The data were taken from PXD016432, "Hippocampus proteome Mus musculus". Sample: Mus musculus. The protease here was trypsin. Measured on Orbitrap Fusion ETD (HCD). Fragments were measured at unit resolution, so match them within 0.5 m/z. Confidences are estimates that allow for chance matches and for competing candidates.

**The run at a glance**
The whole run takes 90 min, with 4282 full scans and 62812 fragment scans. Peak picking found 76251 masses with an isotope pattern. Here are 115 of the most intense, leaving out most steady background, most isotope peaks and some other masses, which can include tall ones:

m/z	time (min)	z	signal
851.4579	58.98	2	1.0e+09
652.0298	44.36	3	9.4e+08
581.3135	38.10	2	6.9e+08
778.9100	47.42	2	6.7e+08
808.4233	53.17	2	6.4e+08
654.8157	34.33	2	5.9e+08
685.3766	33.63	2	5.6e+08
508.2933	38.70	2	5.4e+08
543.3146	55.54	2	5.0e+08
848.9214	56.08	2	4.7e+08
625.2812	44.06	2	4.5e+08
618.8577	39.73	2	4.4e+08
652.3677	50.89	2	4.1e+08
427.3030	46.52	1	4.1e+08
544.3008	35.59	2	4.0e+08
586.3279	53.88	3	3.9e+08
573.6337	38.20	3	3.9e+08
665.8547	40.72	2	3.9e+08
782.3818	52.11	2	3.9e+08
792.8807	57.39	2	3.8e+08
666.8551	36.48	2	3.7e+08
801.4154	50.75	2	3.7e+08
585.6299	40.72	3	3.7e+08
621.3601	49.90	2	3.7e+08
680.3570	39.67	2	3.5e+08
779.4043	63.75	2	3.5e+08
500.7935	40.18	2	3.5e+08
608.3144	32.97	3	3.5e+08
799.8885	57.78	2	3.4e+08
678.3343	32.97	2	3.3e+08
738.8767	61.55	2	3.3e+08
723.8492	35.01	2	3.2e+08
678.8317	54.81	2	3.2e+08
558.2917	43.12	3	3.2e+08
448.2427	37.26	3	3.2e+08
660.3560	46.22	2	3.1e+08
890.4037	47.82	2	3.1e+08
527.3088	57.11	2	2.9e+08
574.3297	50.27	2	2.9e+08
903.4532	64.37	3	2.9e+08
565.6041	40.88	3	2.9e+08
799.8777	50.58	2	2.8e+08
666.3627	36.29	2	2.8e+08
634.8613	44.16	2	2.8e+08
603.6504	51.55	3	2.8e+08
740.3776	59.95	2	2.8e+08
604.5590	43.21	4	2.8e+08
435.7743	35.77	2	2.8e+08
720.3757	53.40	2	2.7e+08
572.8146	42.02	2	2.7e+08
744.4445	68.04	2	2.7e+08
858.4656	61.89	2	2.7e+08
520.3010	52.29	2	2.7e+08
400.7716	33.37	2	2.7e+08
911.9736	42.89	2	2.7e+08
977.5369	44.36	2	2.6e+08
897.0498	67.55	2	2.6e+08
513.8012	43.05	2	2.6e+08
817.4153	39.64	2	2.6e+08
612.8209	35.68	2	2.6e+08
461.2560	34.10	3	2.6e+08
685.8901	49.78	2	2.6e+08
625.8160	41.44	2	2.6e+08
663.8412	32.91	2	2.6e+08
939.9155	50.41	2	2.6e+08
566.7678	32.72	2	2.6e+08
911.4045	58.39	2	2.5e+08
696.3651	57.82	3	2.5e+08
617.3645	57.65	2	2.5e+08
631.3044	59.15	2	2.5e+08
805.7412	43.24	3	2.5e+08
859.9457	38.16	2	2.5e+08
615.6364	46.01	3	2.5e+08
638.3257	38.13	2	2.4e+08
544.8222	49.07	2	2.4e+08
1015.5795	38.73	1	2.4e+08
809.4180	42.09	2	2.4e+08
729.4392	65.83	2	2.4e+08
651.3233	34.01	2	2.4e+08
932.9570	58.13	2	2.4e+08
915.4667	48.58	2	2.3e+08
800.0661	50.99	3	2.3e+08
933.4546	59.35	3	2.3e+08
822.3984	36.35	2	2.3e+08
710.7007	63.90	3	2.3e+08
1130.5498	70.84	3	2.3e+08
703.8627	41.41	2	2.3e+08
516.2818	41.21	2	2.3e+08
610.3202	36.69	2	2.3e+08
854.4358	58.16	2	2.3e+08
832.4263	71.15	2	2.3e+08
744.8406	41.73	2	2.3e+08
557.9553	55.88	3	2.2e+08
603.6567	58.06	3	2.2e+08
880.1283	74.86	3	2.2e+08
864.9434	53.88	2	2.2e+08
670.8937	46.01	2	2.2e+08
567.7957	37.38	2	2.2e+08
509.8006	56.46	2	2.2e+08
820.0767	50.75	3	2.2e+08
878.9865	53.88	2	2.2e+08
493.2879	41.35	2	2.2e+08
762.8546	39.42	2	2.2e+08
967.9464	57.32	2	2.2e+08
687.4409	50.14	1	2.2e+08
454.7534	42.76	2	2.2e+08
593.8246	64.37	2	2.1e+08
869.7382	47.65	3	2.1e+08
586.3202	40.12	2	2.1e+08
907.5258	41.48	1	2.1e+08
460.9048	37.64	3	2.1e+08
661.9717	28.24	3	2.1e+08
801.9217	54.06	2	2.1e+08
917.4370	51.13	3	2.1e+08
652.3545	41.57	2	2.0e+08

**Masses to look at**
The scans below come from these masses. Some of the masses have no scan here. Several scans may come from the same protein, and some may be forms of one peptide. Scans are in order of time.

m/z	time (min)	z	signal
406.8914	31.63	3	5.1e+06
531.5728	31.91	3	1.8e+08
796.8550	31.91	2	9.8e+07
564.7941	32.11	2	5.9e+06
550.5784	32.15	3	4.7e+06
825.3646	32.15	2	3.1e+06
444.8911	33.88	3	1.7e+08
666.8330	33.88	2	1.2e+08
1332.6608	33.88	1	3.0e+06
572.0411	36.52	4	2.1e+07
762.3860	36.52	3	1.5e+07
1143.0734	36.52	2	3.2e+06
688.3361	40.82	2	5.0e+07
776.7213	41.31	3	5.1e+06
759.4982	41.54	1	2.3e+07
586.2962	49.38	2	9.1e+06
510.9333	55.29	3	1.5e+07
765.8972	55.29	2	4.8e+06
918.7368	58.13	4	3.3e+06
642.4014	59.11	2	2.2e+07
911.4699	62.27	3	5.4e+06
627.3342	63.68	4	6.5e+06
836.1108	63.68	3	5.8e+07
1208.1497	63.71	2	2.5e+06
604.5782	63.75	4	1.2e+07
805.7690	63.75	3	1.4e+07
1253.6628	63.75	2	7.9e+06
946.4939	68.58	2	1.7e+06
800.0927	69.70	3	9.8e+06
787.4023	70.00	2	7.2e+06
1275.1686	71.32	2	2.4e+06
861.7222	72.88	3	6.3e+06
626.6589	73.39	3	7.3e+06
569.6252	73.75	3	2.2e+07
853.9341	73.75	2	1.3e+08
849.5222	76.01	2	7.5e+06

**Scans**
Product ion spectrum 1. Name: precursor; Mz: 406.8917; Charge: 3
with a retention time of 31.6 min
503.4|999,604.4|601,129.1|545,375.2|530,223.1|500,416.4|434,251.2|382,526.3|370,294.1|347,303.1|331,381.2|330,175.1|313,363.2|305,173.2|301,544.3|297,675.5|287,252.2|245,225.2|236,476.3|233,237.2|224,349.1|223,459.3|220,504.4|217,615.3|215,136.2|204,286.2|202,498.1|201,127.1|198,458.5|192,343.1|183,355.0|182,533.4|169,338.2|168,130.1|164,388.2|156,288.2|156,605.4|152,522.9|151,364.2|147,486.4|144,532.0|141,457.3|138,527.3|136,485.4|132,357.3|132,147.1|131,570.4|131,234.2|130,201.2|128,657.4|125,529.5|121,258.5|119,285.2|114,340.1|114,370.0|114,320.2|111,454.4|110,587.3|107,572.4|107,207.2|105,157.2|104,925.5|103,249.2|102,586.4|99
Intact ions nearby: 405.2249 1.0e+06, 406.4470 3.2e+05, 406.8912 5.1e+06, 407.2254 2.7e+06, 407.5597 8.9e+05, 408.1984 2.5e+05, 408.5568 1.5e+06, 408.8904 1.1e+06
Interpretation: (+43.01)-LHSYATSIRK
Assignment confidence: fairly high, 90%
Source protein: Isocitrate dehydrogenase [NAD] subunit gamma 1, mitochondrial (Idh3g, P70404)
Annotation:
| m/z | ion |
|---|---|
| 129.1 | a1 or y1-H2O |
| 136.2 | immonium Y |
| 147.1 | y1 |
| 157.2 | b1 |
| 285.2 | y2-H2O |
| 286.2 | y2-NH3 |
| 294.1 | b2 |
| 303.1 | y5++ or y2 |
| 338.2 | y6++ |
| 381.2 | b3 |
| 416.4 | y3 |
| 485.4 | y4-H2O |
| 486.4 | y4-NH3 |
| 503.4 | y4 |
| 504.4 | y4 isotope |
| 526.3 | b4-H2O |
| 527.3 | b4-H2O isotope |
| 532.0 | y9++ |
| 544.3 | b4 |
| 604.4 | y5 |
| 605.4 | y5 isotope |
| 615.3 | b5 |
| 675.5 | y6 |
| 925.5 | y8 |

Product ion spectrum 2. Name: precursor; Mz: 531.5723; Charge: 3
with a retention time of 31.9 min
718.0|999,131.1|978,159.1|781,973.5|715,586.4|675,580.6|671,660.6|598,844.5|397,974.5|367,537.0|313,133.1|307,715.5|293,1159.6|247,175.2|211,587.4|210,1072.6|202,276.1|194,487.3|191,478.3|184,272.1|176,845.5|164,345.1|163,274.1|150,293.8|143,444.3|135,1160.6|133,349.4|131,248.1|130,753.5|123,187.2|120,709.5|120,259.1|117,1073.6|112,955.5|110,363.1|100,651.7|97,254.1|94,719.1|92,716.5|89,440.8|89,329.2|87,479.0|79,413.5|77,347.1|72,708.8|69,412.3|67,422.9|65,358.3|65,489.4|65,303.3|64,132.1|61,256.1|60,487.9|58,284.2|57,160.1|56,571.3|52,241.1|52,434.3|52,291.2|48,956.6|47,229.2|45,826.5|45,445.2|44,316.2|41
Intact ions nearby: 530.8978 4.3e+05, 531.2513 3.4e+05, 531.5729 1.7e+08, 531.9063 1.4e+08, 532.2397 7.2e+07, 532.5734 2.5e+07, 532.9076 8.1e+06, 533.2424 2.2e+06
Interpretation: SADC(+57.02)SVEEEPWKR
Assignment confidence: high, 99%
Source protein: Excitatory amino acid transporter 2 (Slc1a2, P43006)
Annotation:
| m/z | ion |
|---|---|
| 131.1 | a2 |
| 175.2 | y1 |
| 256.1 | b3-H2O |
| 274.1 | b3 |
| 293.8 | y4++ |
| 303.3 | y2 |
| 422.9 | y6++ |
| 434.3 | b4 |
| 440.8 | y10+++ |
| 478.3 | y7-H2O++ |
| 487.3 | y7++ |
| 489.4 | y3 |
| 537.0 | y8++ |
| 571.3 | y9-H2O++ |
| 580.6 | y9++ |
| 586.4 | y4 |
| 587.4 | y4 isotope |
| 660.6 | y10++ |
| 715.5 | y5 |
| 716.5 | y5 isotope |
| 718.0 | y11++ |
| 753.5 | y12++ |
| 826.5 | y6-H2O |
| 844.5 | y6 |
| 845.5 | y6 isotope |
| 955.5 | y7-H2O |
| 956.6 | y7-H2O isotope |
| 973.5 | y7 |
| 974.5 | y7 isotope |
| 1072.6 | y8 |
| 1073.6 | y8 isotope |
| 1159.6 | y9 |
| 1160.6 | y9 isotope |

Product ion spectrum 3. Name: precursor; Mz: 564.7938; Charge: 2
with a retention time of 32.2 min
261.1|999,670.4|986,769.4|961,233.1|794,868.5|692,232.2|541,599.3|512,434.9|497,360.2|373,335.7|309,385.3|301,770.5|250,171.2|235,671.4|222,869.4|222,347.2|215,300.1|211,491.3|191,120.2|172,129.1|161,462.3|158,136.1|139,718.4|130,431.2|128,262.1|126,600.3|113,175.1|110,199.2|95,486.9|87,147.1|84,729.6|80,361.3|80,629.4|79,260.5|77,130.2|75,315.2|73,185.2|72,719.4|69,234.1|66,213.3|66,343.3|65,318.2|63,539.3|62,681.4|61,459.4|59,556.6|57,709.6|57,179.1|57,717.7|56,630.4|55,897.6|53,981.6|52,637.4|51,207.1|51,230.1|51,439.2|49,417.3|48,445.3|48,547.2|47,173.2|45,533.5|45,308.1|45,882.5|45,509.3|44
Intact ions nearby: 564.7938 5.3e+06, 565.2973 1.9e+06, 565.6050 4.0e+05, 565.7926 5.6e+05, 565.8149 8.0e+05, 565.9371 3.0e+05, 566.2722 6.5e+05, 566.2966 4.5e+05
Interpretation: FLVVAHDDGR
Assignment confidence: high, 99%
Source protein: Fascin (Fscn1, Q61553)
Annotation:
| m/z | ion |
|---|---|
| 175.1 | y1 |
| 232.2 | y2 |
| 233.1 | a2 |
| 261.1 | b2 |
| 300.1 | y5++ |
| 335.7 | y6++ |
| 347.2 | y3 |
| 360.2 | b3 |
| 361.3 | b3 isotope |
| 385.3 | y7++ |
| 434.9 | y8++ |
| 459.4 | b4 |
| 462.3 | y4 |
| 491.3 | y9++ |
| 599.3 | y5 |
| 600.3 | y5 isotope |
| 670.4 | y6 |
| 671.4 | y6 isotope |
| 769.4 | y7 |
| 770.5 | y7 isotope |
| 868.5 | y8 |
| 869.4 | y8 isotope |
| 897.6 | b8 |
| 981.6 | y9 |

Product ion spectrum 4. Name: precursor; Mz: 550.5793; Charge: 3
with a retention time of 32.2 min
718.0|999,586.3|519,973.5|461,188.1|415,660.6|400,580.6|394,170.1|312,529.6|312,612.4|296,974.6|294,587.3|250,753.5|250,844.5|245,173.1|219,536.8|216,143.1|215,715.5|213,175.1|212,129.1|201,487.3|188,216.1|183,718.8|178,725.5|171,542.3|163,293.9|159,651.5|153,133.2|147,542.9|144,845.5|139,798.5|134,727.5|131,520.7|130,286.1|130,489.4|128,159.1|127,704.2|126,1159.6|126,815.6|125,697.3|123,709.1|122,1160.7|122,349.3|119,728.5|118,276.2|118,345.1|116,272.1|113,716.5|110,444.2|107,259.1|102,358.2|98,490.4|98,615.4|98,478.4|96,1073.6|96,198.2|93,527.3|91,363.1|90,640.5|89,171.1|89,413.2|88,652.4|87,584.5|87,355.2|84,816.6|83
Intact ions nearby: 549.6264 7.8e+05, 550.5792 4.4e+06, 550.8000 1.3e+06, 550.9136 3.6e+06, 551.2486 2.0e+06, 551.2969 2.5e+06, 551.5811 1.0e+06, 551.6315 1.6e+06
Relative to scan 2, the neutral mass is about 57.02 Da heavier. Recurring here: scan 2's y7, y7++, y8++, y9, y9++, y10++, y11++ and y12++.
Interpretation: (+57.02)-SADC(+57.02)SVEEEPWKR
Assignment confidence: medium, 80%
Source protein: Excitatory amino acid transporter 2 (Slc1a2, P43006), if the peptide is right
Annotation:
| m/z | ion |
|---|---|
| 159.1 | immonium W |
| 175.1 | y1 |
| 188.1 | a2 |
| 216.1 | b2 |
| 293.9 | y4++ |
| 358.2 | y5++ or y8+++ |
| 487.3 | y7++ |
| 489.4 | y3 |
| 536.8 | y8++ |
| 580.6 | y9++ |
| 586.3 | y4 |
| 587.3 | y4 isotope |
| 660.6 | y10++ |
| 715.5 | y5 |
| 716.5 | y5 isotope |
| 718.0 | y11++ |
| 753.5 | y12++ |
| 844.5 | y6 |
| 845.5 | y6 isotope |
| 973.5 | y7 |
| 974.6 | y7 isotope |
| 1159.6 | y9 |

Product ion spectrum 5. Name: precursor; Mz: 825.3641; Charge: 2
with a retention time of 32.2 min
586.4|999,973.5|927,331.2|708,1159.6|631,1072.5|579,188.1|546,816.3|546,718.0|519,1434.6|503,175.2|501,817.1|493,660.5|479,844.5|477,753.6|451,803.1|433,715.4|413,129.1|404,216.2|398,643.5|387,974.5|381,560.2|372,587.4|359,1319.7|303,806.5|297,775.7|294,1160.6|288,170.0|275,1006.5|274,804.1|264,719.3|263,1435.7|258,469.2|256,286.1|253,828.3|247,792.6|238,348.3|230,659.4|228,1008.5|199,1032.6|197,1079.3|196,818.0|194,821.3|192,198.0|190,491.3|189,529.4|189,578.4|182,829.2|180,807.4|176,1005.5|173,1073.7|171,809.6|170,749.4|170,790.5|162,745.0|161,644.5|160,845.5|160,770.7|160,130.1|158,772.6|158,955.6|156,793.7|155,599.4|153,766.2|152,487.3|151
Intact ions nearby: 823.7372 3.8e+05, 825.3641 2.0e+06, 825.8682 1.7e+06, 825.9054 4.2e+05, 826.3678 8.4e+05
Compared with scan 2, this peptide measures about 57.02 Da heavier. The peaks in common include scan 2's y6, y7, y7++, y8, y9, y10++, y11++ and y12++. Shifted by that mass: that scan's b3 to 331.2, b4 to 491.3.
Interpretation: (+57.02)-SADC(+57.02)SVEEEPWKR
Assignment confidence: fairly high, 90%
Source protein: Excitatory amino acid transporter 2 (Slc1a2, P43006)
Annotation:
| m/z | ion |
|---|---|
| 175.2 | y1 |
| 188.1 | a2 |
| 198.0 | b2-H2O |
| 216.2 | b2 |
| 286.1 | y2-NH3 |
| 331.2 | b3 |
| 487.3 | y7++ |
| 491.3 | b4 |
| 560.2 | b5-H2O |
| 586.4 | y4 |
| 587.4 | y4 isotope |
| 660.5 | y10++ |
| 715.4 | y5 |
| 718.0 | y11++ |
| 753.6 | y12++ |
| 816.3 | p-H2O++ |
| 844.5 | y6 |
| 845.5 | y6 isotope |
| 955.6 | y7-H2O |
| 973.5 | y7 |
| 974.5 | y7 isotope |
| 1072.5 | y8 |
| 1073.7 | y8 isotope |
| 1159.6 | y9 |
| 1160.6 | y9 isotope |
| 1319.7 | y10 |
| 1434.6 | y11 |
| 1435.7 | y11 isotope |

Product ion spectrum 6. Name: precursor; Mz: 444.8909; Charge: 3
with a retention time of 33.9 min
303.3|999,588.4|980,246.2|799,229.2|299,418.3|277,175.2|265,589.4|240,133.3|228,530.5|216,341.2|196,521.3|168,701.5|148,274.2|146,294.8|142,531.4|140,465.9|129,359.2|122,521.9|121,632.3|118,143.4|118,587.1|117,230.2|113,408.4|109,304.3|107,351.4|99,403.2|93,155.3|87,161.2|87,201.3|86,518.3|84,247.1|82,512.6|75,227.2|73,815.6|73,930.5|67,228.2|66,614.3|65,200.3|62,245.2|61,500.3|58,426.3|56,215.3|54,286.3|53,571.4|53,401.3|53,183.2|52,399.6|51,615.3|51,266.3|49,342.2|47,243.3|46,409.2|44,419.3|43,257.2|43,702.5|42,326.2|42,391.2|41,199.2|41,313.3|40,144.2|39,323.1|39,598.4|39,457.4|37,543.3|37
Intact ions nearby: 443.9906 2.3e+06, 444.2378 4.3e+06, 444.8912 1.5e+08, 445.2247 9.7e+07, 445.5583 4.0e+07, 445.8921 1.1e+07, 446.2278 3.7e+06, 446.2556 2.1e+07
Interpretation: C(+57.02)LEDNLGIDKR
Assignment confidence: high, 99%
Source protein: Excitatory amino acid transporter 2 (Slc1a2, P43006)
Annotation:
| m/z | ion |
|---|---|
| 175.2 | y1 |
| 246.2 | a2 |
| 266.3 | y4++ |
| 274.2 | b2 |
| 294.8 | y5++ |
| 303.3 | y2 |
| 351.4 | y6++ |
| 401.3 | y3-NH3 |
| 403.2 | b3 |
| 408.4 | y7++ |
| 418.3 | y3 |
| 419.3 | y3 isotope |
| 465.9 | y8++ |
| 500.3 | b4-H2O |
| 518.3 | b4 |
| 521.3 | y9-H2O++ |
| 530.5 | y9++ |
| 531.4 | y4 |
| 587.1 | y10++ |
| 588.4 | y5 |
| 589.4 | y5 isotope |
| 614.3 | b5-H2O |
| 632.3 | b5 |
| 701.5 | y6 |
| 702.5 | y6 isotope |
| 815.6 | y7 |
| 930.5 | y8 |

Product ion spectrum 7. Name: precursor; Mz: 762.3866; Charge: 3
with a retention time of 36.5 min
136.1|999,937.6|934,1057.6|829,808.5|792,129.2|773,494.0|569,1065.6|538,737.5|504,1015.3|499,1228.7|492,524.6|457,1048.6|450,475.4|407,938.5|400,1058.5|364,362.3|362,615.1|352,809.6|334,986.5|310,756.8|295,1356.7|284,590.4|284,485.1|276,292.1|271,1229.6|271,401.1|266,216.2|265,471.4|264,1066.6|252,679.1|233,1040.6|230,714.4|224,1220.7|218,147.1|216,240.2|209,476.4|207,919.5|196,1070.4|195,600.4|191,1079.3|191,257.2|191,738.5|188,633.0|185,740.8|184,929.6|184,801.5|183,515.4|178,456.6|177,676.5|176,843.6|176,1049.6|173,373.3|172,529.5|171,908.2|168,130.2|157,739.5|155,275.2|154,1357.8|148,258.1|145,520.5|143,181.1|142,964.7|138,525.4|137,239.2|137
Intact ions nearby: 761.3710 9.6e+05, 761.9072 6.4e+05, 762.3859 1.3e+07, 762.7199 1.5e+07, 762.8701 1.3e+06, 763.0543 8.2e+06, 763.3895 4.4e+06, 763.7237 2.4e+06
Interpretation: KQTIENSQGAYQEAFDISKK
Assignment confidence: high, 99%
Source protein: 14-3-3 protein theta (Ywhaq, P68254)
Annotation:
| m/z | ion |
|---|---|
| 129.2 | y1-H2O or b2++ |
| 136.1 | immonium Y |
| 147.1 | y1 |
| 239.2 | b2-H2O |
| 240.2 | b2-NH3 |
| 257.2 | b2 |
| 275.2 | y2 |
| 362.3 | y3 |
| 471.4 | b4 |
| 475.4 | y4 |
| 494.0 | b9++ |
| 520.5 | b10-H2O++ |
| 524.6 | y14+++ |
| 529.5 | b10++ |
| 590.4 | y5 |
| 600.4 | b5 |
| 615.1 | y10++ |
| 679.1 | y12++ |
| 714.4 | b6 |
| 737.5 | y6 |
| 738.5 | y6 isotope |
| 756.8 | p-H2O+++ |
| 801.5 | b7 |
| 808.5 | y7 |
| 809.6 | y7 isotope |
| 843.6 | y15++ |
| 908.2 | y16++ |
| 919.5 | y8-H2O |
| 929.6 | b8 |
| 937.6 | y8 |
| 938.5 | y8 isotope |
| 964.7 | y17++ |
| 986.5 | b9 |
| 1015.3 | y18++ |
| 1040.6 | b10-NH3 |
| 1048.6 | y9-NH3 |
| 1049.6 | y9-NH3 isotope |
| 1057.6 | b10 |
| 1058.5 | b10 isotope |
| 1065.6 | y9 |
| 1066.6 | y9 isotope |
| 1070.4 | b19++ or y19-H2O++ |
| 1079.3 | y19++ |
| 1220.7 | b11 |
| 1228.7 | y10 |
| 1229.6 | y10 isotope |
| 1356.7 | y12 |
| 1357.8 | y12 isotope |

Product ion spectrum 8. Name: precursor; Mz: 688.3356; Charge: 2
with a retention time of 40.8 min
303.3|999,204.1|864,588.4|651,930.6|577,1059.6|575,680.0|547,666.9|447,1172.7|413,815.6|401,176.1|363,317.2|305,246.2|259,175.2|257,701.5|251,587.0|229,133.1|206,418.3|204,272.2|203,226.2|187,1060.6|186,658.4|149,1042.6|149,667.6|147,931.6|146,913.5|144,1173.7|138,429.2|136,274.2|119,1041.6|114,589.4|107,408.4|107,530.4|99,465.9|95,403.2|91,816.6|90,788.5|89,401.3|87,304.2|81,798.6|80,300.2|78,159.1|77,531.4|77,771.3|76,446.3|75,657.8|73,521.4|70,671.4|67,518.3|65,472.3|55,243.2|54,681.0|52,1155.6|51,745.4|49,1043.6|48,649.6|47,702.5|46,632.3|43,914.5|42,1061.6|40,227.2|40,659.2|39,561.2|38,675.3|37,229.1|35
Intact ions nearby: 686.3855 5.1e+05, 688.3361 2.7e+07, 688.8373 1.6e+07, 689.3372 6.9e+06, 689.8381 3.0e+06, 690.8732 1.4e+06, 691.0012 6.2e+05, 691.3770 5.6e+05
Relative to scan 6, this peptide measures about 43.01 Da heavier. The peaks in common include that scan's y5, y6, y7, y7++, y8, y8++, y9++ and y10++. Moved by the same mass: scan 6's b2 to 317.2, b3 to 446.3, b4 to 561.2, b5 to 675.3.
Interpretation: (+43.01)-C(+57.02)LEDNLGIDKR
Assignment confidence: fairly high, 90%
Source protein: Excitatory amino acid transporter 2 (Slc1a2, P43006)
Annotation:
| m/z | ion |
|---|---|
| 175.2 | y1 |
| 176.1 | a1 |
| 204.1 | b1 |
| 300.2 | b2-NH3 |
| 303.3 | y2 |
| 317.2 | b2 |
| 401.3 | y3-NH3 |
| 408.4 | y7++ |
| 418.3 | y3 |
| 429.2 | b3-NH3 |
| 446.3 | b3 |
| 465.9 | y8++ |
| 521.4 | y9-H2O++ |
| 530.4 | y9++ |
| 531.4 | y4 |
| 561.2 | b4 |
| 587.0 | y10++ |
| 588.4 | y5 |
| 589.4 | y5 isotope |
| 675.3 | b5 |
| 701.5 | y6 |
| 702.5 | y6 isotope |
| 771.3 | b6-NH3 |
| 788.5 | b6 |
| 798.6 | y7-NH3 |
| 815.6 | y7 |
| 816.6 | y7 isotope |
| 913.5 | y8-NH3 |
| 914.5 | y8-NH3 isotope |
| 930.6 | y8 |
| 931.6 | y8 isotope |
| 1041.6 | y9-H2O |
| 1042.6 | y9-NH3 |
| 1043.6 | y9-NH3 isotope |
| 1059.6 | y9 |
| 1060.6 | y9 isotope |
| 1155.6 | y10-NH3 |
| 1172.7 | y10 |
| 1173.7 | y10 isotope |

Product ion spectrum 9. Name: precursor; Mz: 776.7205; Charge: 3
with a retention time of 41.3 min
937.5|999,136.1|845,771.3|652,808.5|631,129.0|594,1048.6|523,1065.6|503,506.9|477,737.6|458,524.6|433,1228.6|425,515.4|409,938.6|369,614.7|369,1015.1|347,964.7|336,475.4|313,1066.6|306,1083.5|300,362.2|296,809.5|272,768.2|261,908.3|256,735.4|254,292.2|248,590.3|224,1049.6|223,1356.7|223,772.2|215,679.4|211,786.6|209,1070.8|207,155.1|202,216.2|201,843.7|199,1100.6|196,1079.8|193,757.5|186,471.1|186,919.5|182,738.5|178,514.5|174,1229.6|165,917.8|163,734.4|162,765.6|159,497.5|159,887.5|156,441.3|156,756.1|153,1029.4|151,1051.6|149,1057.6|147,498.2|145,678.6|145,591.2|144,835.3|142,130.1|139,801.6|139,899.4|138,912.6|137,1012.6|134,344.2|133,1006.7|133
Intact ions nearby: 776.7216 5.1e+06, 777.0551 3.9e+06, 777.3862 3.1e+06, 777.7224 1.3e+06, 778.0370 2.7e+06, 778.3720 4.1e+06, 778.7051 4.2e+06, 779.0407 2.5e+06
Relative to scan 7, this peptide measures about 43.00 Da heavier. Shared peaks include that scan's y10, y10++, y12, y14+++, y15++, y16++, y17++ and y18++. Moved by the same mass, divided by the ion's charge: scan 7's b6 to 757.5, b9 to 1029.4, b9++ to 515.4, b10 to 1100.6.
Interpretation: (+43.01)-KQTIENSQGAYQEAFDISKK
Assignment confidence: low, 55%
Next best: K(+43.01)QTIENSQGAYQEAFDISKK (very low, 5%)
Same sequence; the site is what is uncertain.
Source protein: 14-3-3 protein theta (Ywhaq, P68254), if the peptide is right
Annotation, assuming the first:
| m/z | ion |
|---|---|
| 129.0 | y1-H2O |
| 136.1 | immonium Y |
| 362.2 | y3 |
| 475.4 | y4 |
| 515.4 | b9++ |
| 524.6 | y14+++ |
| 590.3 | y5 |
| 614.7 | y10++ |
| 737.6 | y6 |
| 738.5 | y6 isotope |
| 757.5 | b6 |
| 786.6 | y14++ |
| 808.5 | y7 |
| 809.5 | y7 isotope |
| 843.7 | y15++ |
| 908.3 | y16++ |
| 919.5 | y8-H2O |
| 937.5 | y8 |
| 938.6 | y8 isotope |
| 964.7 | y17++ |
| 1012.6 | b9-NH3 |
| 1015.1 | y18++ |
| 1029.4 | b9 |
| 1065.6 | y9 |
| 1066.6 | y9 isotope |
| 1100.6 | b10 |
| 1228.6 | y10 |
| 1229.6 | y10 isotope |
| 1356.7 | y12 |

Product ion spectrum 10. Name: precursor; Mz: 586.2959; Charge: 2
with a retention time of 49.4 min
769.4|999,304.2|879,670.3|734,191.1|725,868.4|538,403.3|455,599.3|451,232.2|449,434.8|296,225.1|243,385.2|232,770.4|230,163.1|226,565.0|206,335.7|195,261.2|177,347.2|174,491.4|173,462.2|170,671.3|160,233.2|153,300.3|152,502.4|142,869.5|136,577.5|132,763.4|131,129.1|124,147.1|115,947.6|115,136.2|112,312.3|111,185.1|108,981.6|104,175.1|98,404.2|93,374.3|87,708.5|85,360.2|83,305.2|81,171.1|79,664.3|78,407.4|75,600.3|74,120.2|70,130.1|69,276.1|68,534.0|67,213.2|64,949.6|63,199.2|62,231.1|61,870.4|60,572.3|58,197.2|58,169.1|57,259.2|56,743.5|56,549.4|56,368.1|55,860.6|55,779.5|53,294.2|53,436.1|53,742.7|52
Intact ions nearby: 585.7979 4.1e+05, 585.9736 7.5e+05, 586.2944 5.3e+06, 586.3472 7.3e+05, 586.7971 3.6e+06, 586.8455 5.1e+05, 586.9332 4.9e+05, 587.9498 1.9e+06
Compared with scan 3, this peptide measures about 43.00 Da heavier. Shared peaks include that scan's y5++, y6, y6++, y7, y8, y8++, y9 and y9++. Moved by the same mass: scan 3's b2 to 304.2, b3 to 403.3, b4 to 502.4.
Interpretation: (+43.01)-FLVVAHDDGR
Assignment confidence: fairly high, 90%
Source protein: Fascin (Fscn1, Q61553)
Annotation:
| m/z | ion |
|---|---|
| 120.2 | immonium F |
| 163.1 | a1 |
| 175.1 | y1 |
| 191.1 | b1 |
| 232.2 | y2 |
| 276.1 | a2 |
| 300.3 | y5++ |
| 304.2 | b2 |
| 335.7 | y6++ |
| 347.2 | y3 |
| 385.2 | b3-H2O |
| 403.3 | b3 |
| 404.2 | b3 isotope |
| 434.8 | y8++ |
| 462.2 | y4 |
| 491.4 | y9++ |
| 502.4 | b4 |
| 577.5 | p-H2O++ |
| 599.3 | y5 |
| 600.3 | y5 isotope |
| 670.3 | y6 |
| 671.3 | y6 isotope |
| 769.4 | y7 |
| 770.4 | y7 isotope |
| 868.4 | y8 |
| 869.5 | y8 isotope |
| 981.6 | y9 |

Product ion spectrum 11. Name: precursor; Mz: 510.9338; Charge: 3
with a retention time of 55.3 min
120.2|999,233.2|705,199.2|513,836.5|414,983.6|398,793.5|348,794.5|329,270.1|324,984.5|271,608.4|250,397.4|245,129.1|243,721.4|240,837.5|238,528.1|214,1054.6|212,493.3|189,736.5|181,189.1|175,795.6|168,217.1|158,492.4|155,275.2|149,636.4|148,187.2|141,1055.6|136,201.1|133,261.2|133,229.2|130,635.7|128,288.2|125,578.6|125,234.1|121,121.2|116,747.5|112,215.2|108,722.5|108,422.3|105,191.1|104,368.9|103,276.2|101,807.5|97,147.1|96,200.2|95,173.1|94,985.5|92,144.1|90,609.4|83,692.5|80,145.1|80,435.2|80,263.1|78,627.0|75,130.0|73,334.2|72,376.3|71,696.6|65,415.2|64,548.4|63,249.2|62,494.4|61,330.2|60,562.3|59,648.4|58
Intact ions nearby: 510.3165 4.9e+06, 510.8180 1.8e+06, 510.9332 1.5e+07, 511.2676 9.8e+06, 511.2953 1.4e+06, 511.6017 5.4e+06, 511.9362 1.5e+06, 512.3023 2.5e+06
Interpretation: FLDTAFDLDAFKK
Assignment confidence: high, 99%
Source protein: 2-oxoglutarate dehydrogenase complex component E1 (Ogdh, Q60597)
Annotation:
| m/z | ion |
|---|---|
| 120.2 | immonium F |
| 129.1 | y1-H2O |
| 147.1 | y1 |
| 233.2 | a2 |
| 261.2 | b2 |
| 275.2 | y2 |
| 376.3 | b3 |
| 422.3 | y3 |
| 492.4 | y8++ |
| 493.3 | y4 |
| 494.4 | y4 isotope |
| 528.1 | y9++ |
| 548.4 | b5 |
| 578.6 | y10++ |
| 608.4 | y5 |
| 609.4 | y5 isotope |
| 627.0 | y11-H2O++ |
| 692.5 | y12++ |
| 721.4 | y6 |
| 722.5 | y6 isotope |
| 836.5 | y7 |
| 837.5 | y7 isotope |
| 983.6 | y8 |
| 984.5 | y8 isotope |
| 1054.6 | y9 |
| 1055.6 | y9 isotope |

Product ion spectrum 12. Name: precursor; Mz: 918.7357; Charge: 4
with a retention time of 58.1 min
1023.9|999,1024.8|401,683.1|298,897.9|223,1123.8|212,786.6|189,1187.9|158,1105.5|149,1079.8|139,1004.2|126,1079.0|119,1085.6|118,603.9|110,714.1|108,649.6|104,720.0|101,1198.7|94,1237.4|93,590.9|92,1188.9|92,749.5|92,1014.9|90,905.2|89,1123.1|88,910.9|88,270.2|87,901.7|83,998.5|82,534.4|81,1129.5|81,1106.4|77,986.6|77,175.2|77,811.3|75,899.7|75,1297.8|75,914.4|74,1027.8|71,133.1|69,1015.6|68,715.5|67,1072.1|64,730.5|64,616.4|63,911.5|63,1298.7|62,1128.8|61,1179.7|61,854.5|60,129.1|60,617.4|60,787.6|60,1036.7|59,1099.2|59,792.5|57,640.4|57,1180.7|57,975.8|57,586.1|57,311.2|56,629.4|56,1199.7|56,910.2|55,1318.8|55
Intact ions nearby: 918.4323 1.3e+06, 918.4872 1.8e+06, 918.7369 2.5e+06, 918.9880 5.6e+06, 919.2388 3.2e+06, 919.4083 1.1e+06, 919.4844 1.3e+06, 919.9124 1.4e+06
Interpretation: SSLATMAHAQSLVEAQPN(+0.98)VDKLVEDHLAVQSLIR
Assignment confidence: low, 45%
Next best: SSLATMAHAQSLVEAQPNVDKLVEDHLAVQSLIR selected as M+1 (very low, 30%); SSLATMAHAQSLVEAQ(+0.98)PNVDKLVEDHLAVQSLIR (very low, 15%)
Source protein: 2-oxoglutarate dehydrogenase complex component E1 (Ogdh, Q60597)
Annotation, assuming the first:
| m/z | ion |
|---|---|
| 270.2 | b3-H2O or y2-H2O |
| 616.4 | y5 |
| 649.6 | b13++ |
| 714.1 | b14++ |
| 715.5 | y6 |
| 749.5 | b15++ or y20+++ |
| 786.6 | y7 |
| 787.6 | y7 isotope |
| 811.3 | y14++ |
| 899.7 | y8 |
| 910.9 | b18-H2O++ or b18-NH3++ |
| 914.4 | p-H2O++++ |
| 975.8 | y17++ |
| 998.5 | b10 |
| 1023.9 | y18++ |
| 1036.7 | y9 |
| 1085.6 | b11 |
| 1105.5 | y30+++ |
| 1123.8 | y20++ |
| 1187.9 | b23-H2O++ or y21++ |
| 1198.7 | b12 |
| 1199.7 | b12 isotope |
| 1297.8 | b13 |
| 1298.7 | b13 isotope |
| 1318.8 | b25++ |

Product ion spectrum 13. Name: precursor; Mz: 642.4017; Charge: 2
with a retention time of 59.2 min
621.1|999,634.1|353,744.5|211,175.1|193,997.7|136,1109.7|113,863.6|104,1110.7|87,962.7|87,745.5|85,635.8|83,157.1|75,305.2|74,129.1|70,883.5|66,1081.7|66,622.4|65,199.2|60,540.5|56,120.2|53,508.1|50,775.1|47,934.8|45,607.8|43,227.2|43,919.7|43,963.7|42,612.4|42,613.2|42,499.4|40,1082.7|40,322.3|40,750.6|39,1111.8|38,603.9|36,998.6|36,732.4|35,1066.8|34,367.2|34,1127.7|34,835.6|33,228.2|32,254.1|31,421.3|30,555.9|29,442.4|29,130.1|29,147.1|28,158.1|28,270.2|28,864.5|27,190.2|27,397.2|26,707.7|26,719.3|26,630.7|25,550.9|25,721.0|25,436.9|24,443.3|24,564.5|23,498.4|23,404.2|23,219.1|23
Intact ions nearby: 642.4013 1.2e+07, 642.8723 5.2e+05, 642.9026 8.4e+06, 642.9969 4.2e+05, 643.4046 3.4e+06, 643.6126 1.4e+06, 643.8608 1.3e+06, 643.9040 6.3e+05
Interpretation: (+43.01)-LINRPIIVFR
Assignment confidence: medium, 80%
Source protein: Fascin (Fscn1, Q61553), if the peptide is right
Annotation:
| m/z | ion |
|---|---|
| 120.2 | immonium F |
| 129.1 | a1 |
| 175.1 | y1 |
| 270.2 | b2 |
| 305.2 | y2-NH3 |
| 322.3 | y2 |
| 367.2 | b3-NH3 |
| 404.2 | y3-NH3 |
| 421.3 | y3 |
| 540.5 | b4 |
| 744.5 | y6 |
| 745.5 | y6 isotope |
| 750.6 | b6 |
| 835.6 | a7 |
| 863.6 | b7 |
| 864.5 | b7 isotope |
| 883.5 | y7-NH3 |
| 962.7 | b8 |
| 963.7 | b8 isotope |
| 997.7 | y8-NH3 |
| 998.6 | y8-NH3 isotope |
| 1081.7 | a9 |
| 1109.7 | b9 |
| 1127.7 | y9 |

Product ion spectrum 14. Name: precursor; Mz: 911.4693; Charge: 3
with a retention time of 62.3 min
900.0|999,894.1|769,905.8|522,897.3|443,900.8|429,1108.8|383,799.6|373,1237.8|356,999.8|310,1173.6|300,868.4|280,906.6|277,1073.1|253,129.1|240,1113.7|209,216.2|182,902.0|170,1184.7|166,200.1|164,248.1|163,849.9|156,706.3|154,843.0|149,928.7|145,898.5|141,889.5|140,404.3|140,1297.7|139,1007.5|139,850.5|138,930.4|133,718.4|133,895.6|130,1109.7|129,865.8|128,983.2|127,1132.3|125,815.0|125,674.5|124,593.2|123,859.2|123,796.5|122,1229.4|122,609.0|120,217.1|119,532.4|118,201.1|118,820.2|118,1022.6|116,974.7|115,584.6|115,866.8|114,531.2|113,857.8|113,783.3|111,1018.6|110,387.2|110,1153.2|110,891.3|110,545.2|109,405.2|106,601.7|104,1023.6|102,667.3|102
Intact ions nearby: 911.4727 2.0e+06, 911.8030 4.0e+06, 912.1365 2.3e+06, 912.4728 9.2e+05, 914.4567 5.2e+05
Interpretation: unassigned

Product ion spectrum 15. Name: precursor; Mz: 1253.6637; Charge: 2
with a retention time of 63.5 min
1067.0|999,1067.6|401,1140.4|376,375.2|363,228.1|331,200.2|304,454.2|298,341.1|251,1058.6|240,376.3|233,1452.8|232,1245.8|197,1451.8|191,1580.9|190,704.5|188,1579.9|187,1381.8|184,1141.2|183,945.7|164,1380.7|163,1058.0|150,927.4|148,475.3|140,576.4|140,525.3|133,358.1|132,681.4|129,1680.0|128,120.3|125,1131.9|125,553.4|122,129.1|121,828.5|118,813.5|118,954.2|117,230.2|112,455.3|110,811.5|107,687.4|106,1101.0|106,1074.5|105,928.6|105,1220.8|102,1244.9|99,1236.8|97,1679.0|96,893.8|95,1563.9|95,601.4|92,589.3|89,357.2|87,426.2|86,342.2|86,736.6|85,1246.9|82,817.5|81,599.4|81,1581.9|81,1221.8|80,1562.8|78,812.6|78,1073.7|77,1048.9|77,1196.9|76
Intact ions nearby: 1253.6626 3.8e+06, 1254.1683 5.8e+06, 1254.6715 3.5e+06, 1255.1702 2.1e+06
Interpretation: NLFPENLVQAC(+57.02)FQQIQTVTKK
Assignment confidence: high, 99%
Source protein: Excitatory amino acid transporter 2 (Slc1a2, P43006)
Annotation:
| m/z | ion |
|---|---|
| 129.1 | y1-H2O |
| 200.2 | a2 |
| 228.1 | b2 |
| 357.2 | b3-H2O |
| 358.1 | b3-NH3 |
| 375.2 | b3 |
| 376.3 | y3 |
| 454.2 | b4-H2O |
| 475.3 | y4 |
| 576.4 | y5 |
| 601.4 | b5 |
| 687.4 | a6 |
| 704.5 | y6 |
| 811.5 | b7-NH3 |
| 817.5 | y7 |
| 828.5 | b7 |
| 927.4 | b8 |
| 945.7 | y8 |
| 1067.0 | y18++ |
| 1073.7 | y9 |
| 1140.4 | y19++ |
| 1196.9 | y20++ |
| 1220.8 | y10 |
| 1221.8 | y10 isotope |
| 1244.9 | p-H2O++ |
| 1380.7 | y11 |
| 1451.8 | y12 |
| 1562.8 | y13-NH3 |
| 1563.9 | y13-NH3 isotope |
| 1579.9 | y13 |
| 1580.9 | y13 isotope |
| 1679.0 | y14 |

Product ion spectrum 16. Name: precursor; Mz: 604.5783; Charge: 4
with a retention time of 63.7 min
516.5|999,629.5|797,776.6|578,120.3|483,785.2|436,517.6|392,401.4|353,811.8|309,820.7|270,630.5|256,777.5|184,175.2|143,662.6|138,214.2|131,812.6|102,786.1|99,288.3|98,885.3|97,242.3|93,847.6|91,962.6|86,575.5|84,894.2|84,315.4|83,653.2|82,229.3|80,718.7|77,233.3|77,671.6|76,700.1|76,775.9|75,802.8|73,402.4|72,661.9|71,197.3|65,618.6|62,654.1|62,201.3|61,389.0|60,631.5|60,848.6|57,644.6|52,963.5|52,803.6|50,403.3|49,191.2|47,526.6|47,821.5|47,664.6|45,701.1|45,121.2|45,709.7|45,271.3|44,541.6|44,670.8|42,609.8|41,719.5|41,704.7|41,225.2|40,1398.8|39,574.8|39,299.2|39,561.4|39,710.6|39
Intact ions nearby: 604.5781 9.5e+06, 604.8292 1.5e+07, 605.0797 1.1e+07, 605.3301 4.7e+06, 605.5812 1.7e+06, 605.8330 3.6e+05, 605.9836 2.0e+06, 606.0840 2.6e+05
Interpretation: QLGPGKKNDEVSSLDAFLDLIR
Assignment confidence: high, 99%
Source protein: Excitatory amino acid transporter 2 (Slc1a2, P43006)
Annotation:
| m/z | ion |
|---|---|
| 120.3 | immonium F |
| 175.2 | y1 |
| 201.3 | y3++ |
| 214.2 | a2 |
| 225.2 | b2-NH3 |
| 242.3 | b2 |
| 288.3 | y2 |
| 299.2 | b3 |
| 315.4 | y5++ |
| 401.4 | y3 |
| 402.4 | y3 isotope |
| 516.5 | y4 |
| 517.6 | y4 isotope |
| 618.6 | b12-H2O++ |
| 629.5 | y5 |
| 630.5 | y5 isotope |
| 661.9 | b13-H2O++ |
| 718.7 | b14-H2O++ |
| 776.6 | y6 |
| 777.5 | y6 isotope |
| 785.2 | b15++ |
| 811.8 | b16-H2O++ |
| 820.7 | b16++ |
| 847.6 | y7 |
| 848.6 | y7 isotope |
| 885.3 | b17-H2O++ |
| 894.2 | b17++ |
| 962.6 | y8 |
| 963.5 | y8 isotope |

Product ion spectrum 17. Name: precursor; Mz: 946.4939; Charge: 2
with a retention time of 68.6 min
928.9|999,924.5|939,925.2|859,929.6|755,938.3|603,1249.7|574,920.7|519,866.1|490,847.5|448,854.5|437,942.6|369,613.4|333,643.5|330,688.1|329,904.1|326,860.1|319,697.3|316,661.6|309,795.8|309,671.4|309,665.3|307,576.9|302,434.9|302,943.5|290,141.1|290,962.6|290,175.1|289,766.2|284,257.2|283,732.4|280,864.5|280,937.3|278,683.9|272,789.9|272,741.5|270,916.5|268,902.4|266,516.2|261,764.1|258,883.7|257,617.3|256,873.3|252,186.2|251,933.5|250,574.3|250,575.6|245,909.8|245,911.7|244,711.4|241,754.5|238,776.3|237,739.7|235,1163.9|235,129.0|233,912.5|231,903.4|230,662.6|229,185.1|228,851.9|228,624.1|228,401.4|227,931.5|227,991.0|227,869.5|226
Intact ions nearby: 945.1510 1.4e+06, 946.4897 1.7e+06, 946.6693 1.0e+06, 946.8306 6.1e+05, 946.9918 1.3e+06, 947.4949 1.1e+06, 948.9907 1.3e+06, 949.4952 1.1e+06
Interpretation: KNDE(+57.02)VSSLDAFLDLIR
Assignment confidence: very low, 35%
Next best: KND(+57.02)EVSSLDAFLDLIR (very low, 15%); K(+57.02)NDEVSSLDAFLDLIR (very low, 10%)
Same sequence; the site is what is uncertain.
Source protein: Excitatory amino acid transporter 2 (Slc1a2, P43006), if the peptide is right
Annotation, assuming the first:
| m/z | ion |
|---|---|
| 175.1 | y1 |
| 401.4 | y3 |
| 516.2 | y4 or a4 |
| 643.5 | b5 |
| 776.3 | y6 |
| 847.5 | y7 |
| 938.3 | p-NH3++ |
| 962.6 | y8 |
| 1249.7 | y11 |

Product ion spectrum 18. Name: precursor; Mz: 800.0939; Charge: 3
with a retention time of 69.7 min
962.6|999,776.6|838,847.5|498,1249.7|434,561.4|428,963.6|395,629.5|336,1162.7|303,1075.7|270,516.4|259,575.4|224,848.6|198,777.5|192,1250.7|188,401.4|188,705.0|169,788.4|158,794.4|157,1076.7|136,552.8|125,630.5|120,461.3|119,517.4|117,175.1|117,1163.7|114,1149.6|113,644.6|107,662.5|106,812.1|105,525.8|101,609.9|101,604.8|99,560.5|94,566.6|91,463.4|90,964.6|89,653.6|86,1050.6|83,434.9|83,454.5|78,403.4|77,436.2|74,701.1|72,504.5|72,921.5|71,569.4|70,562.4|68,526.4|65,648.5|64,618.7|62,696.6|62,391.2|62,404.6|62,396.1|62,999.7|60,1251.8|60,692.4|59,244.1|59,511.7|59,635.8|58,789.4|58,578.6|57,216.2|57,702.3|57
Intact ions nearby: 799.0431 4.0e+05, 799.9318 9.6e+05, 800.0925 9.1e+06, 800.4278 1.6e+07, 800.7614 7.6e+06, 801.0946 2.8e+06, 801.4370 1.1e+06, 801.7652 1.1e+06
Compared with scan 16, this peptide measures about 17.02 Da lighter. Shared peaks include that scan's y1, y3, y4, y5, y7 and y8. Shifted by that mass, divided by the ion's charge: scan 16's b16++ to 812.1.
Interpretation: (-17.03)-QLGPGKKNDEVSSLDAFLDLIR
Assignment confidence: high, 99%
Source protein: Excitatory amino acid transporter 2 (Slc1a2, P43006)
Annotation:
| m/z | ion |
|---|---|
| 175.1 | y1 |
| 401.4 | y3 |
| 461.3 | b9++ |
| 516.4 | y4 |
| 517.4 | y4 isotope |
| 525.8 | b10++ |
| 566.6 | b11-H2O++ |
| 575.4 | b11++ |
| 609.9 | b12-H2O++ |
| 629.5 | y5 |
| 630.5 | y5 isotope |
| 653.6 | b13-H2O++ |
| 662.5 | b13++ |
| 692.4 | b7 |
| 776.6 | y6 or b15++ |
| 794.4 | p-H2O+++ |
| 812.1 | b16++ |
| 847.5 | y7 |
| 848.6 | y7 isotope |
| 921.5 | b9 |
| 962.6 | y8 |
| 963.6 | y8 isotope |
| 999.7 | b19++ |
| 1050.6 | b10 |
| 1075.7 | y9 |
| 1076.7 | y9 isotope |
| 1149.6 | b11 |
| 1162.7 | y10 |
| 1163.7 | y10 isotope |
| 1249.7 | y11 |
| 1250.7 | y11 isotope |

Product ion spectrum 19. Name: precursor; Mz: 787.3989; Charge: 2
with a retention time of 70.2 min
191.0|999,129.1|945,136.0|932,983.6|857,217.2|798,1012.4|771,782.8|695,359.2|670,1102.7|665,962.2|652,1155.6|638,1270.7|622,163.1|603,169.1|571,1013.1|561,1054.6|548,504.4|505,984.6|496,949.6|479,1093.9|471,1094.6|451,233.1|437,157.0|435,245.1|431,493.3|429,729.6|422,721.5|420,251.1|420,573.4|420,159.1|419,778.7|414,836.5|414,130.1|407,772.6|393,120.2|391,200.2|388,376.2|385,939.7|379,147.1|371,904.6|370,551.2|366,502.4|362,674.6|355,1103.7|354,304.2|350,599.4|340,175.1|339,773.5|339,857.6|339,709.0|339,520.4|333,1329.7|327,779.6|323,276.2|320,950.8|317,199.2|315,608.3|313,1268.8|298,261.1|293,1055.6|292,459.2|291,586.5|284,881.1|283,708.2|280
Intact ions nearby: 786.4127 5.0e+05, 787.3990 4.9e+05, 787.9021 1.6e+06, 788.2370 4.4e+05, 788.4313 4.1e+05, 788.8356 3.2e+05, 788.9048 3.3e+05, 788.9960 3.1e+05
Relative to scan 11, this peptide measures about 43.00 Da heavier. The peaks in common include scan 11's y1, y4, y5, y6, y7, y8 and y9. Moved by the same mass: that scan's b2 to 304.2.
Interpretation: (+43.01)-FLDTAFDLDAFKK
Assignment confidence: fairly high, 90%
Source protein: 2-oxoglutarate dehydrogenase complex component E1 (Ogdh, Q60597)
Annotation:
| m/z | ion |
|---|---|
| 120.2 | immonium F |
| 129.1 | y1-H2O |
| 147.1 | y1 |
| 163.1 | a1 |
| 191.0 | b1 |
| 276.2 | a2 |
| 304.2 | b2 |
| 493.3 | y4 |
| 520.4 | b4 |
| 608.3 | y5 |
| 721.5 | y6 |
| 778.7 | p-H2O++ |
| 836.5 | y7 |
| 983.6 | y8 |
| 984.6 | y8 isotope |
| 1054.6 | y9 |
| 1055.6 | y9 isotope |
| 1155.6 | y10 |
| 1270.7 | y11 |

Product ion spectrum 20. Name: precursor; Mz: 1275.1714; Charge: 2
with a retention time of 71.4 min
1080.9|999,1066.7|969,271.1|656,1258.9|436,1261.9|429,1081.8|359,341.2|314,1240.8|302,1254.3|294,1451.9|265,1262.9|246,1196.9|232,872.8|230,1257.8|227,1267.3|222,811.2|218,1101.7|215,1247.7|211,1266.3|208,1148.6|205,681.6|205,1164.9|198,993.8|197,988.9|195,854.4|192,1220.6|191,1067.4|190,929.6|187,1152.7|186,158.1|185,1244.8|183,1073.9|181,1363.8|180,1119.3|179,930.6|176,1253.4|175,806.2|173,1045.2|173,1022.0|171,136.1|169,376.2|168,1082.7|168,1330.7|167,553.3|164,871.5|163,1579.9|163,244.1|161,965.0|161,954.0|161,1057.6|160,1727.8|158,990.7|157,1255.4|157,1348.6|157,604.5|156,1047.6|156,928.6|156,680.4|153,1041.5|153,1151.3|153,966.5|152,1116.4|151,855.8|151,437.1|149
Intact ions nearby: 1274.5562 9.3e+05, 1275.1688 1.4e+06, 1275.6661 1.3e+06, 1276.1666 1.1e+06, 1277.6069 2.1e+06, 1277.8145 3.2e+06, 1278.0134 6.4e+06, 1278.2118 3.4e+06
Against scan 15, the neutral mass is about 43.02 Da heavier. Shared peaks include that scan's y3, y10, y12, y13, y18++ and y20++. Moved by the same mass: scan 15's b2 to 271.1, b7 to 871.5.
Interpretation: (+43.01)-NLFPENLVQAC(+57.02)FQQIQTVTKK
Assignment confidence: medium, 75%
Source protein: Excitatory amino acid transporter 2 (Slc1a2, P43006), if the peptide is right
Annotation:
| m/z | ion |
|---|---|
| 158.1 | b1 |
| 271.1 | b2 |
| 376.2 | y3 |
| 854.4 | b7-NH3 |
| 871.5 | b7 |
| 928.6 | y8-NH3 |
| 1066.7 | y18++ |
| 1196.9 | y20++ |
| 1220.6 | y10 |
| 1266.3 | p-H2O++ |
| 1363.8 | y11-NH3 |
| 1451.9 | y12 |
| 1579.9 | y13 |

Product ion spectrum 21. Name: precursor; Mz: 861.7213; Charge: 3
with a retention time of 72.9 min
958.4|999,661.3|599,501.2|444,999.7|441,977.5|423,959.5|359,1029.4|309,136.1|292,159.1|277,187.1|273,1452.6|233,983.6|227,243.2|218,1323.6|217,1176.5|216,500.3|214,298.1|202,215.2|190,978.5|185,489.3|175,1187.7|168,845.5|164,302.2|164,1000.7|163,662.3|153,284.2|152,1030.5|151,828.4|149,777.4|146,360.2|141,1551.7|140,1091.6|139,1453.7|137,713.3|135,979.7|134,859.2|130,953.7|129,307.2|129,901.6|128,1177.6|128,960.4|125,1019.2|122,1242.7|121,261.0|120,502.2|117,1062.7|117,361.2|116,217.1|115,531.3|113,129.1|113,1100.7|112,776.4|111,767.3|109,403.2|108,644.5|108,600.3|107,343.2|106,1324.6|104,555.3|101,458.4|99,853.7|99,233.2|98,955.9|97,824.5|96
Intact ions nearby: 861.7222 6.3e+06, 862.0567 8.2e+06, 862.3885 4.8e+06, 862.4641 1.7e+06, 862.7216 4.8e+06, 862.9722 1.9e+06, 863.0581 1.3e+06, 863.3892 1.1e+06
Interpretation: EGGNFLDITDTGDSVAASNSSDPSAR
Assignment confidence: low, 50%
Source protein: Probable tRNA methyltransferase 9B (Trmt9b, Q80WQ4), if the peptide is right
Annotation:
| m/z | ion |
|---|---|
| 159.1 | a2 |
| 187.1 | b2 |
| 360.2 | y7++ |
| 600.3 | b6-H2O |
| 828.4 | b8-H2O |
| 983.6 | y20++ |
| 1062.7 | y11 or b10 |

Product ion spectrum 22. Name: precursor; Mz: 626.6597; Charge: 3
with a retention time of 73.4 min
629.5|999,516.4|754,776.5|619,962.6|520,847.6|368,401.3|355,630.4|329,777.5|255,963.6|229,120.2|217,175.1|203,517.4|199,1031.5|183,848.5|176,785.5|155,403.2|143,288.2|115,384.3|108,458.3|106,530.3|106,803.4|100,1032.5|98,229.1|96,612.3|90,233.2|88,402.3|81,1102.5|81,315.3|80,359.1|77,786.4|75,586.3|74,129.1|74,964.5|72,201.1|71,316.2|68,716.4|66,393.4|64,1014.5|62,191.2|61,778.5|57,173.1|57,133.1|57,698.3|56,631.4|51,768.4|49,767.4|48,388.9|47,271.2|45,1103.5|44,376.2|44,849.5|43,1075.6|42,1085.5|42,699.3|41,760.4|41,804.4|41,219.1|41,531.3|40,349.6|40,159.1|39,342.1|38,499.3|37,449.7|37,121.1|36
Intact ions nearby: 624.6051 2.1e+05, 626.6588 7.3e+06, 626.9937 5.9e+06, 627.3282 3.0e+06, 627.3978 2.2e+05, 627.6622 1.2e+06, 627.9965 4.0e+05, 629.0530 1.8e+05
Interpretation: no reliable match

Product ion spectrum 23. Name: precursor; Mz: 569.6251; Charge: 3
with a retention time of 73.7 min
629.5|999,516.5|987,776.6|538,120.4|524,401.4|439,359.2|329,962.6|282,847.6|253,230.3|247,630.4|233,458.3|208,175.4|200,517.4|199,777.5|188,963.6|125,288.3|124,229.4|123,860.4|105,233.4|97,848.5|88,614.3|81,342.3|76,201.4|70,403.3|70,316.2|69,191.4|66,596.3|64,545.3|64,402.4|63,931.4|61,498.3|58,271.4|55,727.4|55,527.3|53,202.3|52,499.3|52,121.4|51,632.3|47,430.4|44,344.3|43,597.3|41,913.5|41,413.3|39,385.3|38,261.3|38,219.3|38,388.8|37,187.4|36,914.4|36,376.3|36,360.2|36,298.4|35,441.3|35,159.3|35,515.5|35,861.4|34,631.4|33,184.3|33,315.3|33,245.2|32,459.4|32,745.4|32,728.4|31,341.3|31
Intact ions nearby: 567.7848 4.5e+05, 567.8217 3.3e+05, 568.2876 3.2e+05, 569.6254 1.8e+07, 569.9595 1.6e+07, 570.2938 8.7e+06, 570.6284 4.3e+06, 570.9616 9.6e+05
Relative to scan 16, this peptide measures about 708.43 Da lighter. The peaks in common include scan 16's y2, y3, y4, y5, y5++, y6, y7 and y8.
Interpretation: NDEVSSLDAFLDLIR
Assignment confidence: high, 99%
Source protein: Excitatory amino acid transporter 2 (Slc1a2, P43006)
Annotation:
| m/z | ion |
|---|---|
| 120.4 | immonium F |
| 175.4 | y1 |
| 230.3 | b2 |
| 288.3 | y2 |
| 315.3 | y5++ |
| 341.3 | b3-H2O |
| 359.2 | b3 |
| 360.2 | b3 isotope |
| 388.8 | y6++ |
| 401.4 | y3 |
| 402.4 | y3 isotope |
| 441.3 | b4-NH3 |
| 458.3 | b4 |
| 459.4 | b4 isotope |
| 516.5 | y4 |
| 527.3 | b5-H2O |
| 545.3 | b5 |
| 614.3 | b6-H2O |
| 629.5 | y5 |
| 630.4 | y5 isotope |
| 632.3 | b6 |
| 727.4 | b7-H2O |
| 728.4 | b7-H2O isotope |
| 745.4 | b7 |
| 776.6 | y6 |
| 777.5 | y6 isotope |
| 847.6 | y7 |
| 848.5 | y7 isotope |
| 860.4 | b8 |
| 861.4 | b8 isotope |
| 913.5 | b9-H2O |
| 931.4 | b9 |
| 962.6 | y8 |
| 963.6 | y8 isotope |

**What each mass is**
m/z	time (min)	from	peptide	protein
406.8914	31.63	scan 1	(+43.01)-LHSYATSIRK	Idh3g
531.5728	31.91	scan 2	SADC(+57.02)SVEEEPWKR	Slc1a2
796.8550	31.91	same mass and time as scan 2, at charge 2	SADC(+57.02)SVEEEPWKR	Slc1a2
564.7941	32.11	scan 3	FLVVAHDDGR	Fscn1
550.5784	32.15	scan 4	(+57.02)-SADC(+57.02)SVEEEPWKR (uncertain)	Slc1a2, if the peptide is right
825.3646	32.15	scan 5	(+57.02)-SADC(+57.02)SVEEEPWKR	Slc1a2
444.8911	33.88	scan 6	C(+57.02)LEDNLGIDKR	Slc1a2
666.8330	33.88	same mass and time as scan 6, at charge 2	C(+57.02)LEDNLGIDKR	Slc1a2
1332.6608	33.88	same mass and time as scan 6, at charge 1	C(+57.02)LEDNLGIDKR	Slc1a2
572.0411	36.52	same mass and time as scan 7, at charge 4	KQTIENSQGAYQEAFDISKK	Ywhaq
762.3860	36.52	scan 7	KQTIENSQGAYQEAFDISKK	Ywhaq
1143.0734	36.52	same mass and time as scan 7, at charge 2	KQTIENSQGAYQEAFDISKK	Ywhaq
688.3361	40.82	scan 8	(+43.01)-C(+57.02)LEDNLGIDKR	Slc1a2
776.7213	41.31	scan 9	(+43.01)-KQTIENSQGAYQEAFDISKK (uncertain)	Ywhaq, if the peptide is right
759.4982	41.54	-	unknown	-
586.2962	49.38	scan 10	(+43.01)-FLVVAHDDGR	Fscn1
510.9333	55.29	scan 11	FLDTAFDLDAFKK	Ogdh
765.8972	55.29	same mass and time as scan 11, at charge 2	FLDTAFDLDAFKK	Ogdh
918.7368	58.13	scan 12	SSLATMAHAQSLVEAQPN(+0.98)VDKLVEDHLAVQSLIR (modification uncertain)	Ogdh
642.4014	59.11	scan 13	(+43.01)-LINRPIIVFR (uncertain)	Fscn1, if the peptide is right
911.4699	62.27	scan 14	unknown	-
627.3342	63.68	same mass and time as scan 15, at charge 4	NLFPENLVQAC(+57.02)FQQIQTVTKK	Slc1a2
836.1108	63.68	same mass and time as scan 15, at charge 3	NLFPENLVQAC(+57.02)FQQIQTVTKK	Slc1a2
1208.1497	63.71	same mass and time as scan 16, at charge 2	QLGPGKKNDEVSSLDAFLDLIR	Slc1a2
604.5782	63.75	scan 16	QLGPGKKNDEVSSLDAFLDLIR	Slc1a2
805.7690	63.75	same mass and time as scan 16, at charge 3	QLGPGKKNDEVSSLDAFLDLIR	Slc1a2
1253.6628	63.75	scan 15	NLFPENLVQAC(+57.02)FQQIQTVTKK	Slc1a2
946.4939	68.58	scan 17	KNDE(+57.02)VSSLDAFLDLIR (only a guess)	Slc1a2, if the peptide is right
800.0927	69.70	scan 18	(-17.03)-QLGPGKKNDEVSSLDAFLDLIR	Slc1a2
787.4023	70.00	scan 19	(+43.01)-FLDTAFDLDAFKK	Ogdh
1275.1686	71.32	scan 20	(+43.01)-NLFPENLVQAC(+57.02)FQQIQTVTKK (uncertain)	Slc1a2, if the peptide is right
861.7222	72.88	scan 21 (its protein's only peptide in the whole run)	EGGNFLDITDTGDSVAASNSSDPSAR (uncertain)	Trmt9b, if the peptide is right (rests on one peptide)
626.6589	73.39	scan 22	unknown	-
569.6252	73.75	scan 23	NDEVSSLDAFLDLIR	Slc1a2
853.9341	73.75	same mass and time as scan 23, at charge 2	NDEVSSLDAFLDLIR	Slc1a2
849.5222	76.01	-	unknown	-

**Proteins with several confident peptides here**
- Scans 2, 5, 6, 8, 15, 16, 18 and 23: 5 peptides of Excitatory amino acid transporter 2 (Slc1a2, P43006). These scans cover residues 152-194, 373-383 and 558-570 of its 572 residues. Scans 4, 17 and 20 may belong here too.
- Scans 11, 12 and 19: 2 peptides of 2-oxoglutarate dehydrogenase complex component E1 (Ogdh, Q60597). These scans cover residues 102-135 and 1009-1021 of its 1023 residues.